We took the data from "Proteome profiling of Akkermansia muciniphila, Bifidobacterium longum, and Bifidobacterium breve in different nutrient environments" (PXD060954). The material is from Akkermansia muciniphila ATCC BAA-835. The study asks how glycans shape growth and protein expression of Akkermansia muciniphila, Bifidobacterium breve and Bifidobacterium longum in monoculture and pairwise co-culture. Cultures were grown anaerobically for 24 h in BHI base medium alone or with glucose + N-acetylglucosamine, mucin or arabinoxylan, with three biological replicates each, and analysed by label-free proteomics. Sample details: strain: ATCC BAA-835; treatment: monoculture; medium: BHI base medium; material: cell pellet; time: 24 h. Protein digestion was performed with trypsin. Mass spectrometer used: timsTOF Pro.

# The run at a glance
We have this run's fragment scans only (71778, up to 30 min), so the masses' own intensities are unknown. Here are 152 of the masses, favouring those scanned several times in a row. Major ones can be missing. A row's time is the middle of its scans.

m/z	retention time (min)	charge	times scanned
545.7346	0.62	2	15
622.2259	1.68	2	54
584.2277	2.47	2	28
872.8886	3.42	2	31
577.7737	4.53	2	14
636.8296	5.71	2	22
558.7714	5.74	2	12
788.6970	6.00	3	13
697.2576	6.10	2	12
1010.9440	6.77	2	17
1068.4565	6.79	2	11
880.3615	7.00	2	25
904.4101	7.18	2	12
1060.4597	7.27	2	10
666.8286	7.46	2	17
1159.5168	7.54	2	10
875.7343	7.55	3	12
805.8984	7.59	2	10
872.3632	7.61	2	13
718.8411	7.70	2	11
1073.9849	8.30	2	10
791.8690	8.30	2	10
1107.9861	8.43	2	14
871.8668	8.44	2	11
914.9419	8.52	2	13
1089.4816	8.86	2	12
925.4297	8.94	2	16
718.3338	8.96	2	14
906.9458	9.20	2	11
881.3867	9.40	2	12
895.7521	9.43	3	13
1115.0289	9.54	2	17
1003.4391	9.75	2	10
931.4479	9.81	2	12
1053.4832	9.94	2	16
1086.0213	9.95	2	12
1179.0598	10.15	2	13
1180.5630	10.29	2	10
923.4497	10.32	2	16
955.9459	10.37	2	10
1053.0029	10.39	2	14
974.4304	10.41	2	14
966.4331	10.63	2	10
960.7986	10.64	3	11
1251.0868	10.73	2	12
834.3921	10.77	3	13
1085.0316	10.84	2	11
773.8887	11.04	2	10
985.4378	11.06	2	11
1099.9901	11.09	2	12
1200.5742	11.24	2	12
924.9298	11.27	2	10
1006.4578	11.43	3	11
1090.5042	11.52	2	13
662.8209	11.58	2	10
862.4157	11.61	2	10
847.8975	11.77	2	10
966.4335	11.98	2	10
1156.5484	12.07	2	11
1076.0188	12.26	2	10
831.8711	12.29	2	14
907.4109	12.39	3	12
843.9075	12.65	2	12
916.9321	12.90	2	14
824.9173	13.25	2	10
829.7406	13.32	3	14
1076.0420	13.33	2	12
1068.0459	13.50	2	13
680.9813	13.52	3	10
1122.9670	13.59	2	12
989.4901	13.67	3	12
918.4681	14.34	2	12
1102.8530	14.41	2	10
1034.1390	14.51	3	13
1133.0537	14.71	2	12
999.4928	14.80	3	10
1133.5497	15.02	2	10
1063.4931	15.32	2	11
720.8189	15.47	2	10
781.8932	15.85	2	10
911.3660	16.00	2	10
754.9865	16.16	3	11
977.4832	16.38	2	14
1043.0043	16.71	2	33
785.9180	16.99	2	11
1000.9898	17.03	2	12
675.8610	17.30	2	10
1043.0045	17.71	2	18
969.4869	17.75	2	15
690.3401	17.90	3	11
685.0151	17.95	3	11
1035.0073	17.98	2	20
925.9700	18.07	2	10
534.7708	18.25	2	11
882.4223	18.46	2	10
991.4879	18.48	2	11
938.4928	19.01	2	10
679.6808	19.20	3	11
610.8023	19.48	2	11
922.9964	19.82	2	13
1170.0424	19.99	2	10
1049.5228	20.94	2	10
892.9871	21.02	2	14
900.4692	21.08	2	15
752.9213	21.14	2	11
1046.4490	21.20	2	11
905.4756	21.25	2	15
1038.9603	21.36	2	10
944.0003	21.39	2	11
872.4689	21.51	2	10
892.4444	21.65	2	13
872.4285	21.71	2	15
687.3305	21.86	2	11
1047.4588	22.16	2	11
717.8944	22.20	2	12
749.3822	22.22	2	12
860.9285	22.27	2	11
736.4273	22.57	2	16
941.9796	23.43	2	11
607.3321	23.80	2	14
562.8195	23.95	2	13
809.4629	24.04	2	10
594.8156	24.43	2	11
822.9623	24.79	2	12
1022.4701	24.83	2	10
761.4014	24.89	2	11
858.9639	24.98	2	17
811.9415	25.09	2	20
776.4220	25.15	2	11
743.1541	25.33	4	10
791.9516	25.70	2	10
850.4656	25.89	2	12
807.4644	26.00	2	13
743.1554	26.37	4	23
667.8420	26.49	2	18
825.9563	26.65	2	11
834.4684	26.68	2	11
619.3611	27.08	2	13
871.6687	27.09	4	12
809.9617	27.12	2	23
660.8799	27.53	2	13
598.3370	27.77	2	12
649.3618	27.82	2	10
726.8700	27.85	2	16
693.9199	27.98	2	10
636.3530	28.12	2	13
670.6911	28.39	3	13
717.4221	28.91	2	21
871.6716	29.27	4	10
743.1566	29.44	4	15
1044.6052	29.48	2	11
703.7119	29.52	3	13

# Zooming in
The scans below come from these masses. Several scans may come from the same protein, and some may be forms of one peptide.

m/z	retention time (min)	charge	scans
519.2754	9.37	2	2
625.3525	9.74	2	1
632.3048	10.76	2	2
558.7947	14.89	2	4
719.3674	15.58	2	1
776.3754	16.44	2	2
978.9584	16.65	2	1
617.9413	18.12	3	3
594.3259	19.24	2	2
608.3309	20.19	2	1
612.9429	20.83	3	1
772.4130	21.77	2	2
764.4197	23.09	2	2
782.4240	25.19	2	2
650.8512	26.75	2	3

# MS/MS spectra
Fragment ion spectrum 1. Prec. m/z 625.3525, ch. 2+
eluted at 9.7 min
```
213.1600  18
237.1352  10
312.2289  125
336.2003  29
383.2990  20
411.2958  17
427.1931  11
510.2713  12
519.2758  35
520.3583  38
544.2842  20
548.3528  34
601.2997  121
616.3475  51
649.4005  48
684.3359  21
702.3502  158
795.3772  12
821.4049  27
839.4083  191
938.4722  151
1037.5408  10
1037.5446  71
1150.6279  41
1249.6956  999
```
Best candidate: VLVVHTGPGNTR
Probability: 99%
Not ruled out: none
Annotated peaks: 544.2842: y(5); 601.2997: y(6); 702.3502: y(7); 839.4083: y(8); 938.4722: y(9); 1037.5446: y(10); 519.2758: y(10)++; 1150.6279: y(11); 213.1600: b(2); 312.2289: b(3); 411.2958: b(4); 548.3528: b(5); 649.4005: b(6); 684.3359: y(7)-H2O; 821.4049: y(8)-H2O; 510.2713: y(10)-H2O++; 383.2990: a(4); 520.3583: a(5); 616.3475: prec-H2O++; 1249.6956: prec; 237.1352: internal VH; 336.2003: internal VVH

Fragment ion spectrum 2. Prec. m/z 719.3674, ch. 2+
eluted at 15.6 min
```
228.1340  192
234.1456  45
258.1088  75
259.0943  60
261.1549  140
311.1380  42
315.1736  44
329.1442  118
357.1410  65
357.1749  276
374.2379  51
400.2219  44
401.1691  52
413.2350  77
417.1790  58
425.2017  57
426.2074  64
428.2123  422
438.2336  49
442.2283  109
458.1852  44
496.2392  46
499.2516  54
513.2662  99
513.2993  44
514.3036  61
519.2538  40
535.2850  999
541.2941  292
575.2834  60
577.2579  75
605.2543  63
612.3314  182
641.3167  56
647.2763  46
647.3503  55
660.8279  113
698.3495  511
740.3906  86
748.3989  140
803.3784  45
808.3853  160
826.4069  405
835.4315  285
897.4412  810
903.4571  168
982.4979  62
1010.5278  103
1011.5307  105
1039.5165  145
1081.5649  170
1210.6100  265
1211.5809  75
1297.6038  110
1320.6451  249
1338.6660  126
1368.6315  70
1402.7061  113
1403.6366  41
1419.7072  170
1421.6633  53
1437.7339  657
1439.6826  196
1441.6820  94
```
Best candidate: VQEALAQYPGFSK
Probability: 99%
Not ruled out: none
Annotated peaks: 234.1456: y(2); 438.2336: y(4); 535.2850: y(5); 698.3495: y(6); 826.4069: y(7); 897.4412: y(8); 1010.5278: y(9); 1081.5649: y(10); 1210.6100: y(11); 1338.6660: y(12); 228.1340: b(2); 357.1749: b(3); 428.2123: b(4); 541.2941: b(5); 612.3314: b(6); 740.3906: b(7); 903.4571: b(8); 1320.6451: y(12)-H2O; 660.8279: y(12)-H2O++; 982.4979: b(9)-H2O; 1039.5165: b(10)-H2O; 513.2993: a(5); 1437.7339: prec; 258.1088: internal QE; 329.1442: internal QEA; 442.2283: internal QEAL; 1011.5307: y(9) isotope
Likely co-fragmented peptide: AAEEGFSTC[Carbamidomethyl]LINK [z=2] - 261.1549: y(2); 374.2379: y(3); 458.1852: b(5); 605.2543: b(6); 647.3503: y(5); 748.3989: y(6); 835.4315: y(7); 1297.6038: y(11)

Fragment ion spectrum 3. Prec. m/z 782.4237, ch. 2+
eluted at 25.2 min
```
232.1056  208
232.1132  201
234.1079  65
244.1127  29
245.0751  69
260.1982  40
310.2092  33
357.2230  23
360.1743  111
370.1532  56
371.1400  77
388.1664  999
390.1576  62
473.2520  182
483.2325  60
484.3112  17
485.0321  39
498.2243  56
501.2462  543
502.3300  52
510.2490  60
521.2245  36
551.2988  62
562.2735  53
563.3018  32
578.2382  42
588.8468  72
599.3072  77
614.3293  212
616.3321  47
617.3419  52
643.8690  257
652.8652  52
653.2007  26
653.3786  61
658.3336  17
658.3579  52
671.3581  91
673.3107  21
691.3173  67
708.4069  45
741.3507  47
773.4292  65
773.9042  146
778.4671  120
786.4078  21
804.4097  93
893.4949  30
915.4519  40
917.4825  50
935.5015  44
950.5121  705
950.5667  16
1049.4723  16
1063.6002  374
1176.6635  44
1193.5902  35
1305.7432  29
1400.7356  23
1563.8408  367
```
Best candidate: C[Carbamidomethyl]VQIIGDYLEILK
Probability: 99%
Not ruled out: none
Annotated peaks: 260.1982: y(2); 502.3300: y(4); 778.4671: y(6); 893.4949: y(7); 950.5121: y(8); 1063.6002: y(9); 588.8468: y(10)++; 652.8652: y(11)++; 388.1664: b(3); 501.2462: b(4); 614.3293: b(5); 671.3581: b(6); 484.3112: y(4)-H2O; 643.8690: y(11)-H2O++; 370.1532: b(3)-H2O; 371.1400: b(3)-NH3; 483.2325: b(4)-H2O; 1400.7356: b(12)-NH3; 232.1132: a(2); 360.1743: a(3); 473.2520: a(4); 773.4292: prec-H2O++; 773.9042: prec-NH3++; 1563.8408: prec; 521.2245: internal DYLE

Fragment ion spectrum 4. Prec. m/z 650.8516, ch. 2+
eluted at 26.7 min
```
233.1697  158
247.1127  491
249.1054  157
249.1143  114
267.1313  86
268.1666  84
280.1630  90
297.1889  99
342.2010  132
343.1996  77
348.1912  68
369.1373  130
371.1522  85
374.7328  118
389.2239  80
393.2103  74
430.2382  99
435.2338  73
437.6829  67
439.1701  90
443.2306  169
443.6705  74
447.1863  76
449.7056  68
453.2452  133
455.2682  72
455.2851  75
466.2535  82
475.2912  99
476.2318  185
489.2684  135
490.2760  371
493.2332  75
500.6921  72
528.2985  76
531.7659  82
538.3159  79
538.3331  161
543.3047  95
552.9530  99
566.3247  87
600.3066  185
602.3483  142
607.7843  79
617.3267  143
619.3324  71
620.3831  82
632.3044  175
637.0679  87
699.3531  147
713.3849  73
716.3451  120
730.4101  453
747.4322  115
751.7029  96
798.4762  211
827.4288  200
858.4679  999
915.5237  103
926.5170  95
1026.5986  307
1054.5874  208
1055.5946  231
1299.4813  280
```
Best candidate: LLDFLQQPVPM
Probability: 99%
Not ruled out: none
Annotated peaks: 247.1127: y(2); 443.2306: y(4); 699.3531: y(6); 342.2010: b(3); 489.2684: b(4); 602.3483: b(5); 730.4101: b(6); 858.4679: b(7); 1054.5874: b(9); 713.3849: b(6)-NH3; 1026.5986: a(9); 453.2452: internal QQPV; 1055.5946: b(9) isotope

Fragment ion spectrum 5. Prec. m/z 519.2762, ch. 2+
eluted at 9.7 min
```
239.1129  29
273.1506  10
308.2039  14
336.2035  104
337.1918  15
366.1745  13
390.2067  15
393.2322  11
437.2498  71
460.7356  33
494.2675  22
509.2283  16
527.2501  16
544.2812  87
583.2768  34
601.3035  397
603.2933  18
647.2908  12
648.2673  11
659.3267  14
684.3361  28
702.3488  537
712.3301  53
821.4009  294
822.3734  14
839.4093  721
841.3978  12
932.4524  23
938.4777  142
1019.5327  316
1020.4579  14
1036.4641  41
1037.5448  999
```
Against scan 1, the neutral mass is about 212.15 Da lighter. Shared peaks include scan 1's y(5), y(6), y(7), y(8) and y(9). Moved by the same mass: that scan's b(5) to 336.2035 (b(3) here), b(6) to 437.2498 (b(4) here).
Best candidate: VVHTGPGNTR
Probability: 99%
Not ruled out: none
Annotated peaks: 390.2067: y(3); 544.2812: y(5); 601.3035: y(6); 702.3488: y(7); 839.4093: y(8); 938.4777: y(9); 336.2035: b(3); 437.2498: b(4); 494.2675: b(5); 527.2501: y(5)-NH3; 684.3361: y(7)-H2O; 821.4009: y(8)-H2O; 822.3734: y(8)-NH3; 460.7356: y(9)-H2O++; 308.2039: a(3); 1037.5448: prec; 239.1129: internal HT

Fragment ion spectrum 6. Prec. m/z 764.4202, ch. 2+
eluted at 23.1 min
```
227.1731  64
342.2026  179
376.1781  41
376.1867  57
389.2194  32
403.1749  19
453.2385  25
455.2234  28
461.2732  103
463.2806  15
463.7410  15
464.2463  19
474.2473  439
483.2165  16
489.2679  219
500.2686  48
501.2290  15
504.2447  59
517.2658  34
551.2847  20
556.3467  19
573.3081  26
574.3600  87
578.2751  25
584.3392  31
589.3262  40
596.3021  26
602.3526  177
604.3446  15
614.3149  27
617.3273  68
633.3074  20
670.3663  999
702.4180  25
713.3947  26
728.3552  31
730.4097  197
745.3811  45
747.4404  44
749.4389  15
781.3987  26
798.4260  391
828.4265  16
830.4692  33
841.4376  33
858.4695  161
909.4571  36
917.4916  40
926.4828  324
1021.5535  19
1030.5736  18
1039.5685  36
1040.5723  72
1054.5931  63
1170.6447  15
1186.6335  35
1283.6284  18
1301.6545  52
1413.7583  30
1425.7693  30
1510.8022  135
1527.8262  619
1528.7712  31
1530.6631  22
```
Compared with scan 4, this peptide measures about 227.14 Da heavier. The peaks in common include that scan's b(3), b(4), b(5), b(6), b(7) and b(9). Shifted by that mass: scan 4's y(2) to 474.2473 (y(4) here), y(4) to 670.3663 (y(6) here), y(6) to 926.4828 (y(8) here).
Best candidate: LLDFLQQPVPMAR
Probability: 99%
Not ruled out: none
Annotated peaks: 474.2473: y(4); 573.3081: y(5); 670.3663: y(6); 798.4260: y(7); 926.4828: y(8); 463.7410: y(8)++; 1039.5685: y(9); 1186.6335: y(10); 1301.6545: y(11); 227.1731: b(2); 342.2026: b(3); 489.2679: b(4); 602.3526: b(5); 730.4097: b(6); 858.4695: b(7); 1054.5931: b(9); 781.3987: y(7)-NH3; 909.4571: y(8)-NH3; 584.3392: b(5)-H2O; 841.4376: b(7)-NH3; 461.2732: a(4); 574.3600: a(5); 702.4180: a(6); 830.4692: a(7); 1527.8262: prec; 376.1867: internal LDF; 389.2194: internal FLQ; 504.2447: internal DFLQ

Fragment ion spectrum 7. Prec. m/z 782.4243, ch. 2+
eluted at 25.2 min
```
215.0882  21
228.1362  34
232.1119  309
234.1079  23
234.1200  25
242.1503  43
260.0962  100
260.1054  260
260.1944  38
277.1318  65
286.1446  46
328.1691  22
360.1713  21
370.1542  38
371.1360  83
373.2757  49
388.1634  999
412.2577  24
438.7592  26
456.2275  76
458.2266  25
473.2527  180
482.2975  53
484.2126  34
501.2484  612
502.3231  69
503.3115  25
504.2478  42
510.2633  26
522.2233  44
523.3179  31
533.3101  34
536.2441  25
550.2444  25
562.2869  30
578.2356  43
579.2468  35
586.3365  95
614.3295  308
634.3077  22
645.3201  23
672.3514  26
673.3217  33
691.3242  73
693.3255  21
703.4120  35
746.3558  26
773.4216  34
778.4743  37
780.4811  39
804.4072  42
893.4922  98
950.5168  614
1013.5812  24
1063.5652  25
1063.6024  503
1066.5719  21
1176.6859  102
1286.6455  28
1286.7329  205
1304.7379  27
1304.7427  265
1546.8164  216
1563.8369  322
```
The same precursor as scan 3 and at about the same time. Recurring here: that scan's b(4), b(5), y(2), y(4), y(6), y(7), y(8) and y(9).
Best candidate: C[Carbamidomethyl]VQIIGDYLEILK
Probability: 99%
Not ruled out: none
Annotated peaks: 260.1944: y(2); 373.2757: y(3); 502.3231: y(4); 778.4743: y(6); 893.4922: y(7); 950.5168: y(8); 1063.6024: y(9); 1176.6859: y(10); 1304.7427: y(11); 260.1054: b(2); 388.1634: b(3); 501.2484: b(4); 614.3295: b(5); 1286.7329: y(11)-H2O; 370.1542: b(3)-H2O; 371.1360: b(3)-NH3; 1286.6455: b(11)-H2O; 232.1119: a(2); 360.1713: a(3); 473.2527: a(4); 586.3365: a(5); 773.4216: prec-H2O++; 1563.8369: prec; 242.1503: internal QI; 412.2577: internal QIIG

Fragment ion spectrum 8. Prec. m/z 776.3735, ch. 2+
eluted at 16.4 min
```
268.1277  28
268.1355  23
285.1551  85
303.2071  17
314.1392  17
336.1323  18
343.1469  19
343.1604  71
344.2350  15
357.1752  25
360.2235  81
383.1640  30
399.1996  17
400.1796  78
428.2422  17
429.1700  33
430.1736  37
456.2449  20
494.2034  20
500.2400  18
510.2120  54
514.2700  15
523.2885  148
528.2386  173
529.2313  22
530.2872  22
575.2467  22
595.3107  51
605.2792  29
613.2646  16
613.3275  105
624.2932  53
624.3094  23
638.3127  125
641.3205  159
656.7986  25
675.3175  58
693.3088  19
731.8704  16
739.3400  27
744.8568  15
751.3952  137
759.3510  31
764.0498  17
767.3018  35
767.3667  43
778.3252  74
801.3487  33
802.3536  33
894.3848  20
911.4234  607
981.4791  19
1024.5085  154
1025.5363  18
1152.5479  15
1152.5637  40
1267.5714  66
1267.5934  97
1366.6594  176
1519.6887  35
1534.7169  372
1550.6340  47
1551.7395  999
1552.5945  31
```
Best candidate: GQVDQIC[Carbamidomethyl]LDYGGVK
Probability: 99%
Not ruled out: none
Annotated peaks: 303.2071: y(3); 360.2235: y(4); 523.2885: y(5); 638.3127: y(6); 751.3952: y(7); 911.4234: y(8); 1024.5085: y(9); 1152.5637: y(10); 1267.5934: y(11); 1366.6594: y(12); 285.1551: b(3); 400.1796: b(4); 528.2386: b(5); 641.3205: b(6); 801.3487: b(7); 894.3848: y(8)-NH3; 675.3175: y(12)-NH3++; 739.3400: y(13)-NH3++; 268.1277: b(3)-NH3; 624.2932: b(6)-NH3; 613.3275: a(6); 767.3667: prec-H2O++; 1551.7395: prec; 343.1604: internal QVD; 357.1752: internal DQI; 456.2449: internal VDQI; 802.3536: b(7) isotope

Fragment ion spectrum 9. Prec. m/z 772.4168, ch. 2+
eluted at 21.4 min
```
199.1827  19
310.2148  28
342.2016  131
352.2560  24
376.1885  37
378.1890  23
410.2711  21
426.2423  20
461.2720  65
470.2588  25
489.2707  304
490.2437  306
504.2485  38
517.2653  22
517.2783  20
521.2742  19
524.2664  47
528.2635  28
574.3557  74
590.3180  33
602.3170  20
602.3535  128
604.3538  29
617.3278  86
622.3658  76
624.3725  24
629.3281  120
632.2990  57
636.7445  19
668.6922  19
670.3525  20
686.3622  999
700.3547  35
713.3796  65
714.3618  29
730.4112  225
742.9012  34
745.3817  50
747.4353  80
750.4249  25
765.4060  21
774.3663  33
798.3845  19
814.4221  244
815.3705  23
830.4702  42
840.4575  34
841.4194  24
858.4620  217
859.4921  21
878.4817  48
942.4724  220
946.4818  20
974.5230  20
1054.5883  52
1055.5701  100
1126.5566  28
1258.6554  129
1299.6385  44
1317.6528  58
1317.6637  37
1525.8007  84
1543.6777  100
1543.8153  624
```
Compared with scan 6, this peptide measures about 15.99 Da heavier. The peaks in common include scan 6's b(3), b(4), b(5), b(6), b(7) and b(9). Shifted by that mass: that scan's y(4) to 490.2437, y(6) to 686.3622, y(7) to 814.4221, y(8) to 942.4724, y(9) to 1055.5701.
Best candidate: LLDFLQQPVPM[Oxidation]AR
Probability: 99%
Not ruled out: none
Annotated peaks: 490.2437: y(4); 686.3622: y(6); 814.4221: y(7); 942.4724: y(8); 1055.5701: y(9); 1317.6637: y(11); 342.2016: b(3); 489.2707: b(4); 602.3535: b(5); 730.4112: b(6); 858.4620: b(7); 1054.5883: b(9); 426.2423: y(4)-CH4SO; 622.3658: y(6)-CH4SO; 750.4249: y(7)-CH4SO; 878.4817: y(8)-CH4SO; 1299.6385: y(11)-H2O; 713.3796: b(6)-NH3; 840.4575: b(7)-H2O; 199.1827: a(2); 461.2720: a(4); 574.3557: a(5); 830.4702: a(7); 376.1885: internal LDF; 517.2783: internal FLQQ

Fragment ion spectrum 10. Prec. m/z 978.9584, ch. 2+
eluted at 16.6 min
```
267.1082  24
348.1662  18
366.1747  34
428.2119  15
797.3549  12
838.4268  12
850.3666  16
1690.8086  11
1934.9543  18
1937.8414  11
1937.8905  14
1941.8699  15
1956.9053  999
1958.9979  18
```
Best candidate: HEVPANSDPMYGELELR
Probability: 60%
Not ruled out: none
Annotated peaks: 1690.8086: y(15); 267.1082: b(2); 366.1747: b(3); 850.3666: b(8); 348.1662: b(3)-H2O; 1956.9053: prec

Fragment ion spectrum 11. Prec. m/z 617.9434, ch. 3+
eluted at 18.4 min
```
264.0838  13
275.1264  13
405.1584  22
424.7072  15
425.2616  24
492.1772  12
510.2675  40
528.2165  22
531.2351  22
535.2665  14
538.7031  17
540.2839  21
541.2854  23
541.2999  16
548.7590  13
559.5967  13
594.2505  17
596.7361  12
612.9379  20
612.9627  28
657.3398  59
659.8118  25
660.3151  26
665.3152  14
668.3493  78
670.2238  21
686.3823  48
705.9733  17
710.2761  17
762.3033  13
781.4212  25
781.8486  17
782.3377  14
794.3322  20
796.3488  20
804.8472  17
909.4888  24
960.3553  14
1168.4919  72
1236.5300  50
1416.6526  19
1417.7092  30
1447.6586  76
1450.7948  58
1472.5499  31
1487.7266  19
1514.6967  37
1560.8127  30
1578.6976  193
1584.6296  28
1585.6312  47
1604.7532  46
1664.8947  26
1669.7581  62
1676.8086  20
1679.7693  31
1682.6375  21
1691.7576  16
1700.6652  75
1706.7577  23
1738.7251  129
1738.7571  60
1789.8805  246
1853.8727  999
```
Best candidate: LC[Carbamidomethyl]MEM[Oxidation]FDQLQDLHR
Probability: 99%
Not ruled out: none
Annotated peaks: 425.2616: y(3); 540.2839: y(4); 668.3493: y(5); 781.4212: y(6); 909.4888: y(7); 659.8118: y(10)++; 1447.6586: y(11); 1578.6976: y(12); 1738.7251: y(13); 405.1584: b(3); 1514.6967: y(12)-CH4SO; 660.3151: y(10)++ isotope

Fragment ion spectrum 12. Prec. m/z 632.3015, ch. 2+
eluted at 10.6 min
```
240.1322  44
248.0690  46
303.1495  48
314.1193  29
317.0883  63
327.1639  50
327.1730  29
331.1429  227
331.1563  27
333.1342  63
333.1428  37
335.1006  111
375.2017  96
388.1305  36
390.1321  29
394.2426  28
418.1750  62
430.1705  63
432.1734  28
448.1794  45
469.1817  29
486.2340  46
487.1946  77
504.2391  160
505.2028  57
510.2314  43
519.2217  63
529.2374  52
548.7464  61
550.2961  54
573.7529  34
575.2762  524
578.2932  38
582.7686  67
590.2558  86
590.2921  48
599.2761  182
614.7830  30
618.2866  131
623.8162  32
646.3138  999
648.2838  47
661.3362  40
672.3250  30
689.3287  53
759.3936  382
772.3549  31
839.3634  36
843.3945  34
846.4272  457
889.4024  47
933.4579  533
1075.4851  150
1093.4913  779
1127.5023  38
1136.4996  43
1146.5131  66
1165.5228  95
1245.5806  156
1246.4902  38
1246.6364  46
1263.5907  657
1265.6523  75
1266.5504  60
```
Best candidate: VAC[Carbamidomethyl]SSLAAEAER
Probability: 99%
Not ruled out: none
Annotated peaks: 375.2017: y(3); 504.2391: y(4); 575.2762: y(5); 646.3138: y(6); 759.3936: y(7); 846.4272: y(8); 933.4579: y(9); 1093.4913: y(10); 582.7686: y(11)++; 331.1429: b(3); 418.1750: b(4); 505.2028: b(5); 618.2866: b(6); 689.3287: b(7); 889.4024: b(9); 486.2340: y(4)-H2O; 1075.4851: y(10)-H2O; 1146.5131: y(11)-H2O; 573.7529: y(11)-H2O++; 487.1946: b(5)-H2O; 303.1495: a(3); 590.2921: a(6); 661.3362: a(7); 1263.5907: prec; 248.0690: internal C[Carbamidomethyl]S; 317.0883: internal C[Carbamidomethyl]SS-H2O; 335.1006: internal C[Carbamidomethyl]SS

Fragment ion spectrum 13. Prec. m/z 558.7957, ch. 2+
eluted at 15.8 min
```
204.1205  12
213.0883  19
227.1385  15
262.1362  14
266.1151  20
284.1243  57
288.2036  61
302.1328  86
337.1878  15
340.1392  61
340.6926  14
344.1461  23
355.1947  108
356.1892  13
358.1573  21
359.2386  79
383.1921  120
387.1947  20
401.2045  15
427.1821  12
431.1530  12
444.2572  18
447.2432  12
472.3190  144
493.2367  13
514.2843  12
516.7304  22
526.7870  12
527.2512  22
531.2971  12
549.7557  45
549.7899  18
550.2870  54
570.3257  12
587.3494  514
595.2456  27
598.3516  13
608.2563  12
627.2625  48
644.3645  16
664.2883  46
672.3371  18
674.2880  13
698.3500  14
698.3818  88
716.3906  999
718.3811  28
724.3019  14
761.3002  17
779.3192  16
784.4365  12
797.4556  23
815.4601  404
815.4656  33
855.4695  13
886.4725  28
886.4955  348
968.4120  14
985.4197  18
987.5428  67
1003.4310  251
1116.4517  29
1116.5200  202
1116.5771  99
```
Best candidate: ETAVEDLALR
Probability: 99%
Not ruled out: none
Annotated peaks: 288.2036: y(2); 359.2386: y(3); 472.3190: y(4); 587.3494: y(5); 716.3906: y(6); 815.4601: y(7); 886.4955: y(8); 987.5428: y(9); 302.1328: b(3); 401.2045: b(4); 570.3257: y(5)-NH3; 698.3818: y(6)-H2O; 797.4556: y(7)-H2O; 213.0883: b(2)-H2O; 284.1243: b(3)-H2O; 383.1921: b(4)-H2O; 627.2625: b(6)-H2O; 549.7899: prec-H2O++; 550.2870: prec-NH3++; 1116.5771: prec; 344.1461: internal VED; 358.1573: internal EDL

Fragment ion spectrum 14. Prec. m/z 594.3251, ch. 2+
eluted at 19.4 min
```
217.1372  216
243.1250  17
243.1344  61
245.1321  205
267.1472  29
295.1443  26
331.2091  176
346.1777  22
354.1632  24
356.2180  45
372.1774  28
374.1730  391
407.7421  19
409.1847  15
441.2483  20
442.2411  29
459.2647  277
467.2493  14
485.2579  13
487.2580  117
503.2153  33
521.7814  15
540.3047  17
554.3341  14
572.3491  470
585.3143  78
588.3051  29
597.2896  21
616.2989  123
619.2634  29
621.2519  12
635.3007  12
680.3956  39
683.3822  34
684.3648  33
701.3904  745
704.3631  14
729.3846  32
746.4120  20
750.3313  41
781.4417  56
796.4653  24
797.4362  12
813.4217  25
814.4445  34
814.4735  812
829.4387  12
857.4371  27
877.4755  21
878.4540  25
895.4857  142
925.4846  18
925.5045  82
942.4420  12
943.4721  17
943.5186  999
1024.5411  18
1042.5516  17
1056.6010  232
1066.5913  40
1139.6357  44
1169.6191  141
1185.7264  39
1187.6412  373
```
Best candidate: MLELELQGVR
Probability: 99%
Not ruled out: none
Annotated peaks: 331.2091: y(3); 459.2647: y(4); 572.3491: y(5); 701.3904: y(6); 814.4735: y(7); 407.7421: y(7)++; 943.5186: y(8); 1056.6010: y(9); 245.1321: b(2); 374.1730: b(3); 487.2580: b(4); 616.2989: b(5); 729.3846: b(6); 857.4371: b(7); 442.2411: y(4)-NH3; 683.3822: y(6)-H2O; 684.3648: y(6)-NH3; 796.4653: y(7)-H2O; 925.5045: y(8)-H2O; 217.1372: a(2); 346.1777: a(3); 588.3051: a(5); 585.3143: prec-H2O++; 1187.6412: prec; 243.1344: internal LE; 354.1632: internal ELE-H2O; 356.2180: internal LEL; 372.1774: internal ELE; 485.2579: internal LELE
Likely co-fragmented peptide: FFNTSGLLYK [z=2] - 295.1443: b(2); 409.1847: b(3); 680.3956: y(6); 781.4417: y(7); 895.4857: y(8); 1042.5516: y(9)

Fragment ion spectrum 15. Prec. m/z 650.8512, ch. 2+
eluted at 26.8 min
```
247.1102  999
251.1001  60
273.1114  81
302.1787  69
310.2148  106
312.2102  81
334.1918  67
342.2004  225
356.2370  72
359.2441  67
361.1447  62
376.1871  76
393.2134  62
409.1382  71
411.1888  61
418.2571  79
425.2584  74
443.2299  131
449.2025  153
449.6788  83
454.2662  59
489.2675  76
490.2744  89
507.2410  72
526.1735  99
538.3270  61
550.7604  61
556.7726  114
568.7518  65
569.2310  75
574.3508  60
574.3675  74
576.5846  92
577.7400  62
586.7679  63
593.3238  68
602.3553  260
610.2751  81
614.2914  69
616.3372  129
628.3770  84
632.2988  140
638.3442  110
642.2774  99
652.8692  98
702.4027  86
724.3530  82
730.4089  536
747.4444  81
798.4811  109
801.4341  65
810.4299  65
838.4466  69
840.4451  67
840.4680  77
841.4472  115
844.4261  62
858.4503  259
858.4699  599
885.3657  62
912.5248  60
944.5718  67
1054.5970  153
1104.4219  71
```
Same precursor as scan 4 and at about the same time. Shared peaks include scan 4's b(3), b(4), b(5), b(6), b(7), b(9), y(2) and y(4).
Best candidate: LLDFLQQPVPM
Probability: 99%
Not ruled out: none
Annotated peaks: 247.1102: y(2); 443.2299: y(4); 342.2004: b(3); 489.2675: b(4); 602.3553: b(5); 730.4089: b(6); 858.4699: b(7); 1054.5970: b(9); 840.4680: b(7)-H2O; 841.4472: b(7)-NH3; 376.1871: internal LDF

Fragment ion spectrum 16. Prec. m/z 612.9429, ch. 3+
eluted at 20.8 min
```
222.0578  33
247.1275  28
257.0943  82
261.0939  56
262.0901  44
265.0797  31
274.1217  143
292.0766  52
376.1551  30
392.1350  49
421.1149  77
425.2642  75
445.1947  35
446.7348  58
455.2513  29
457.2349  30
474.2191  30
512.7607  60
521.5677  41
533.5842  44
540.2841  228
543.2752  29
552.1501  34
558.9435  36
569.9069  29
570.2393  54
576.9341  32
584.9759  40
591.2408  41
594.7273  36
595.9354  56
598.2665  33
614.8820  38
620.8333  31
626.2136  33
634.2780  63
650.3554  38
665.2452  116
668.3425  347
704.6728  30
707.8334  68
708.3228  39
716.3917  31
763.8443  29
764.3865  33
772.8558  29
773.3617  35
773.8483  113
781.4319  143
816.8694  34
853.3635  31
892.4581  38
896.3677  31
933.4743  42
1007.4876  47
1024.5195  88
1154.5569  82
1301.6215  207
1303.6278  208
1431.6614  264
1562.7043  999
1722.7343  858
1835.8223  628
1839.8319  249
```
Best candidate: LC[Carbamidomethyl]MEMFDQLQDLHR picked at isotope +1
Probability: 99%
Not ruled out: none
Annotated peaks: 425.2642: y(3); 540.2841: y(4); 668.3425: y(5); 781.4319: y(6); 455.2513: y(7)++; 1024.5195: y(8); 512.7607: y(8)++; 1431.6614: y(11); 1562.7043: y(12); 1722.7343: y(13); 274.1217: b(2); 665.2452: b(5); 892.4581: y(7)-NH3; 446.7348: y(7)-NH3++; 1007.4876: y(8)-NH3; 1154.5569: y(9)-NH3; 707.8334: y(11)-NH3++; 772.8558: y(12)-H2O++; 853.3635: y(13)-NH3++; 1835.8223: prec; 292.0766: internal C[Carbamidomethyl]M; 773.3617: y(12)-H2O++ isotope

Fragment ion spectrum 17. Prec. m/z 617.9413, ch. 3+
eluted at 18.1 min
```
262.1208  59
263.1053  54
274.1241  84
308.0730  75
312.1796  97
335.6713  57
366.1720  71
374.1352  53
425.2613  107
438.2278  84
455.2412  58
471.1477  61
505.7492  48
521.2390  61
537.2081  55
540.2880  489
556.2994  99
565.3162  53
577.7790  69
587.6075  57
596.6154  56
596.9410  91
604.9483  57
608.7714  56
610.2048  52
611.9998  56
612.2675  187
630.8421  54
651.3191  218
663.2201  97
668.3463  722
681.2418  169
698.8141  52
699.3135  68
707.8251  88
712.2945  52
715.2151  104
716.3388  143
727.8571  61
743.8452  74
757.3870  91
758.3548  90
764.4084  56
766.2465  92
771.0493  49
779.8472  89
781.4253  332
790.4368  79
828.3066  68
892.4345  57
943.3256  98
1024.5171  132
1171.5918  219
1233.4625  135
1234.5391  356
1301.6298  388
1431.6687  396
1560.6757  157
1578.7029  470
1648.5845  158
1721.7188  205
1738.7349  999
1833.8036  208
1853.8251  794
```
Same precursor as scan 11 and at about the same time. A modification may sit on another residue here, which would move the fragments between the two sites. Recurring here: that scan's y(3), y(4), y(5), y(6), y(12) and y(13).
Best candidate: LC[Carbamidomethyl]M[Oxidation]EMFDQLQDLHR
Probability: 98%
Not ruled out: none
Annotated peaks: 312.1796: y(2); 425.2613: y(3); 540.2880: y(4); 668.3463: y(5); 781.4253: y(6); 1024.5171: y(8); 1171.5918: y(9); 1431.6687: y(11); 716.3388: y(11)++; 1578.7029: y(12); 1738.7349: y(13); 274.1241: b(2); 681.2418: b(5); 828.3066: b(6); 943.3256: b(7); 651.3191: y(5)-NH3; 764.4084: y(6)-NH3; 577.7790: y(9)-NH3++; 707.8251: y(11)-NH3++; 1560.6757: y(12)-H2O; 1721.7188: y(13)-NH3; 596.6154: prec-CH4SO+++; 612.2675: prec-NH3+++; 308.0730: internal C[Carbamidomethyl]M[Oxidation]

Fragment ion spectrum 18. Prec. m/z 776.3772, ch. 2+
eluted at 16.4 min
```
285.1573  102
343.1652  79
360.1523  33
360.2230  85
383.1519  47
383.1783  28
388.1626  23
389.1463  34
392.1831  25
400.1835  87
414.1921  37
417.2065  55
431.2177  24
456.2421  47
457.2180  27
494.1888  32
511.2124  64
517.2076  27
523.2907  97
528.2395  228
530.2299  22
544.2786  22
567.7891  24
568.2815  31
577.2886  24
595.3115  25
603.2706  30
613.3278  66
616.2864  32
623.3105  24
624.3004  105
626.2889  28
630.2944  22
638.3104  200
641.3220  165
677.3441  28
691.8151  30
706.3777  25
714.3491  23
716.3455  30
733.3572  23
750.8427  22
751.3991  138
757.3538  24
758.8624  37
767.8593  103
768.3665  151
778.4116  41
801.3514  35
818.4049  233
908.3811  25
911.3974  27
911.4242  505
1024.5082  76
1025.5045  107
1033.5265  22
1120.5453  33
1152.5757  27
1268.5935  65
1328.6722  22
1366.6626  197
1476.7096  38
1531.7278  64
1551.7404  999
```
The same precursor as scan 8 and at about the same time. Recurring here: scan 8's y(4), y(5), y(6), y(7), y(8), y(9), y(10) and y(12).
Best candidate: GQVDQIC[Carbamidomethyl]LDYGGVK
Probability: 99%
Not ruled out: none
Annotated peaks: 360.2230: y(4); 523.2907: y(5); 638.3104: y(6); 751.3991: y(7); 911.4242: y(8); 1024.5082: y(9); 1152.5757: y(10); 1366.6626: y(12); 285.1573: b(3); 400.1835: b(4); 528.2395: b(5); 641.3220: b(6); 801.3514: b(7); 567.7891: y(10)-H2O++; 568.2815: y(10)-NH3++; 1476.7096: y(13)-H2O; 383.1519: b(4)-NH3; 511.2124: b(5)-NH3; 623.3105: b(6)-H2O; 624.3004: b(6)-NH3; 613.3278: a(6); 767.8593: prec-NH3++; 1551.7404: prec; 389.1463: internal C[Carbamidomethyl]LD; 392.1831: internal LDY; 456.2421: internal VDQI; 517.2076: internal DQIC[Carbamidomethyl]; 768.3665: prec-NH3++ isotope

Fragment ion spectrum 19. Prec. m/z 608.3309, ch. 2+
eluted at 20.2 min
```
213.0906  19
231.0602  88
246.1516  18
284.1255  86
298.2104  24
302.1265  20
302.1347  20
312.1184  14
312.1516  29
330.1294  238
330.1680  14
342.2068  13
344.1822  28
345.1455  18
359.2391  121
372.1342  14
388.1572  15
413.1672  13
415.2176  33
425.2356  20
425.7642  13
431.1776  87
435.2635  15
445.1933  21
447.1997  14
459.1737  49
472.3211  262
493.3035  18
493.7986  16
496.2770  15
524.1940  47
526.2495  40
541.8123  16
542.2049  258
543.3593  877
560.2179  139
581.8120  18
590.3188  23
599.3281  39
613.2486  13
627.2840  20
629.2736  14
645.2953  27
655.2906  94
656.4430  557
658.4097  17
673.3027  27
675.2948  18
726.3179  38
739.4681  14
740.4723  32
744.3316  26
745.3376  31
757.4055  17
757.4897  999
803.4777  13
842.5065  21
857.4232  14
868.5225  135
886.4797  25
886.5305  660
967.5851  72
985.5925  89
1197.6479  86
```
Best candidate: DDVETIALLAR
Probability: 99%
Not ruled out: none
Annotated peaks: 246.1516: y(2); 359.2391: y(3); 472.3211: y(4); 543.3593: y(5); 656.4430: y(6); 757.4897: y(7); 886.5305: y(8); 985.5925: y(9); 493.3035: y(9)++; 231.0602: b(2); 330.1294: b(3); 459.1737: b(4); 560.2179: b(5); 673.3027: b(6); 744.3316: b(7); 857.4232: b(8); 740.4723: y(7)-NH3; 868.5225: y(8)-H2O; 967.5851: y(9)-H2O; 541.8123: y(10)-H2O++; 312.1184: b(3)-H2O; 542.2049: b(5)-H2O; 655.2906: b(6)-H2O; 302.1347: a(3); 431.1776: a(4); 599.3281: prec-H2O++; 298.2104: internal IAL; 344.1822: internal ETI; 415.2176: internal ETIA; 445.1933: internal DVET

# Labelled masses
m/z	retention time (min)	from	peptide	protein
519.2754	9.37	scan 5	VVHTGPGNTR	Metal dependent phosphohydrolase (B2UQN4)
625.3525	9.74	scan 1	VLVVHTGPGNTR	Metal dependent phosphohydrolase (B2UQN4)
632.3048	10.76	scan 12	VAC[Carbamidomethyl]SSLAAEAER	Metal dependent phosphohydrolase (B2UQN4)
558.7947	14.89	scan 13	ETAVEDLALR	Metal dependent phosphohydrolase (B2UQN4)
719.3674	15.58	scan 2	VQEALAQYPGFSK	Metal dependent phosphohydrolase (B2UQN4)
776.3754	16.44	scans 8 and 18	GQVDQIC[Carbamidomethyl]LDYGGVK	Metal dependent phosphohydrolase (B2UQN4)
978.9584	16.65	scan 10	HEVPANSDPMYGELELR (uncertain)	Metal dependent phosphohydrolase (B2UQN4), if the peptide is right
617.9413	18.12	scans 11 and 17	LC[Carbamidomethyl]MEM[Oxidation]FDQLQDLHR	Metal dependent phosphohydrolase (B2UQN4)
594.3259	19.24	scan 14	MLELELQGVR	Metal dependent phosphohydrolase (B2UQN4)
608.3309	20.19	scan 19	DDVETIALLAR	Metal dependent phosphohydrolase (B2UQN4)
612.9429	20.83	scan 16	LC[Carbamidomethyl]MEMFDQLQDLHR picked at isotope +1	Metal dependent phosphohydrolase (B2UQN4)
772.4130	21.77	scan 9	LLDFLQQPVPM[Oxidation]AR	Metal dependent phosphohydrolase (B2UQN4)
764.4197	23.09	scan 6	LLDFLQQPVPMAR	Metal dependent phosphohydrolase (B2UQN4)
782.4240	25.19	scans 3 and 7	C[Carbamidomethyl]VQIIGDYLEILK	Metal dependent phosphohydrolase (B2UQN4)
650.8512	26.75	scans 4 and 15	LLDFLQQPVPM	Metal dependent phosphohydrolase (B2UQN4)

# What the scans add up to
- Scans 1, 2, 3, 4, 5, 6, 7, 8, 9, 11, 12, 13, 14, 15, 16, 17, 18 and 19: 12 peptides of Metal dependent phosphohydrolase (Amuc_0937, B2UQN4). These scans cover residues 39-51, 67-79, 134-146, 149-160, 207-220, 247-258, 353-366, 412-422 and 479-498 of its 518 residues. Scan 10 may belong here too.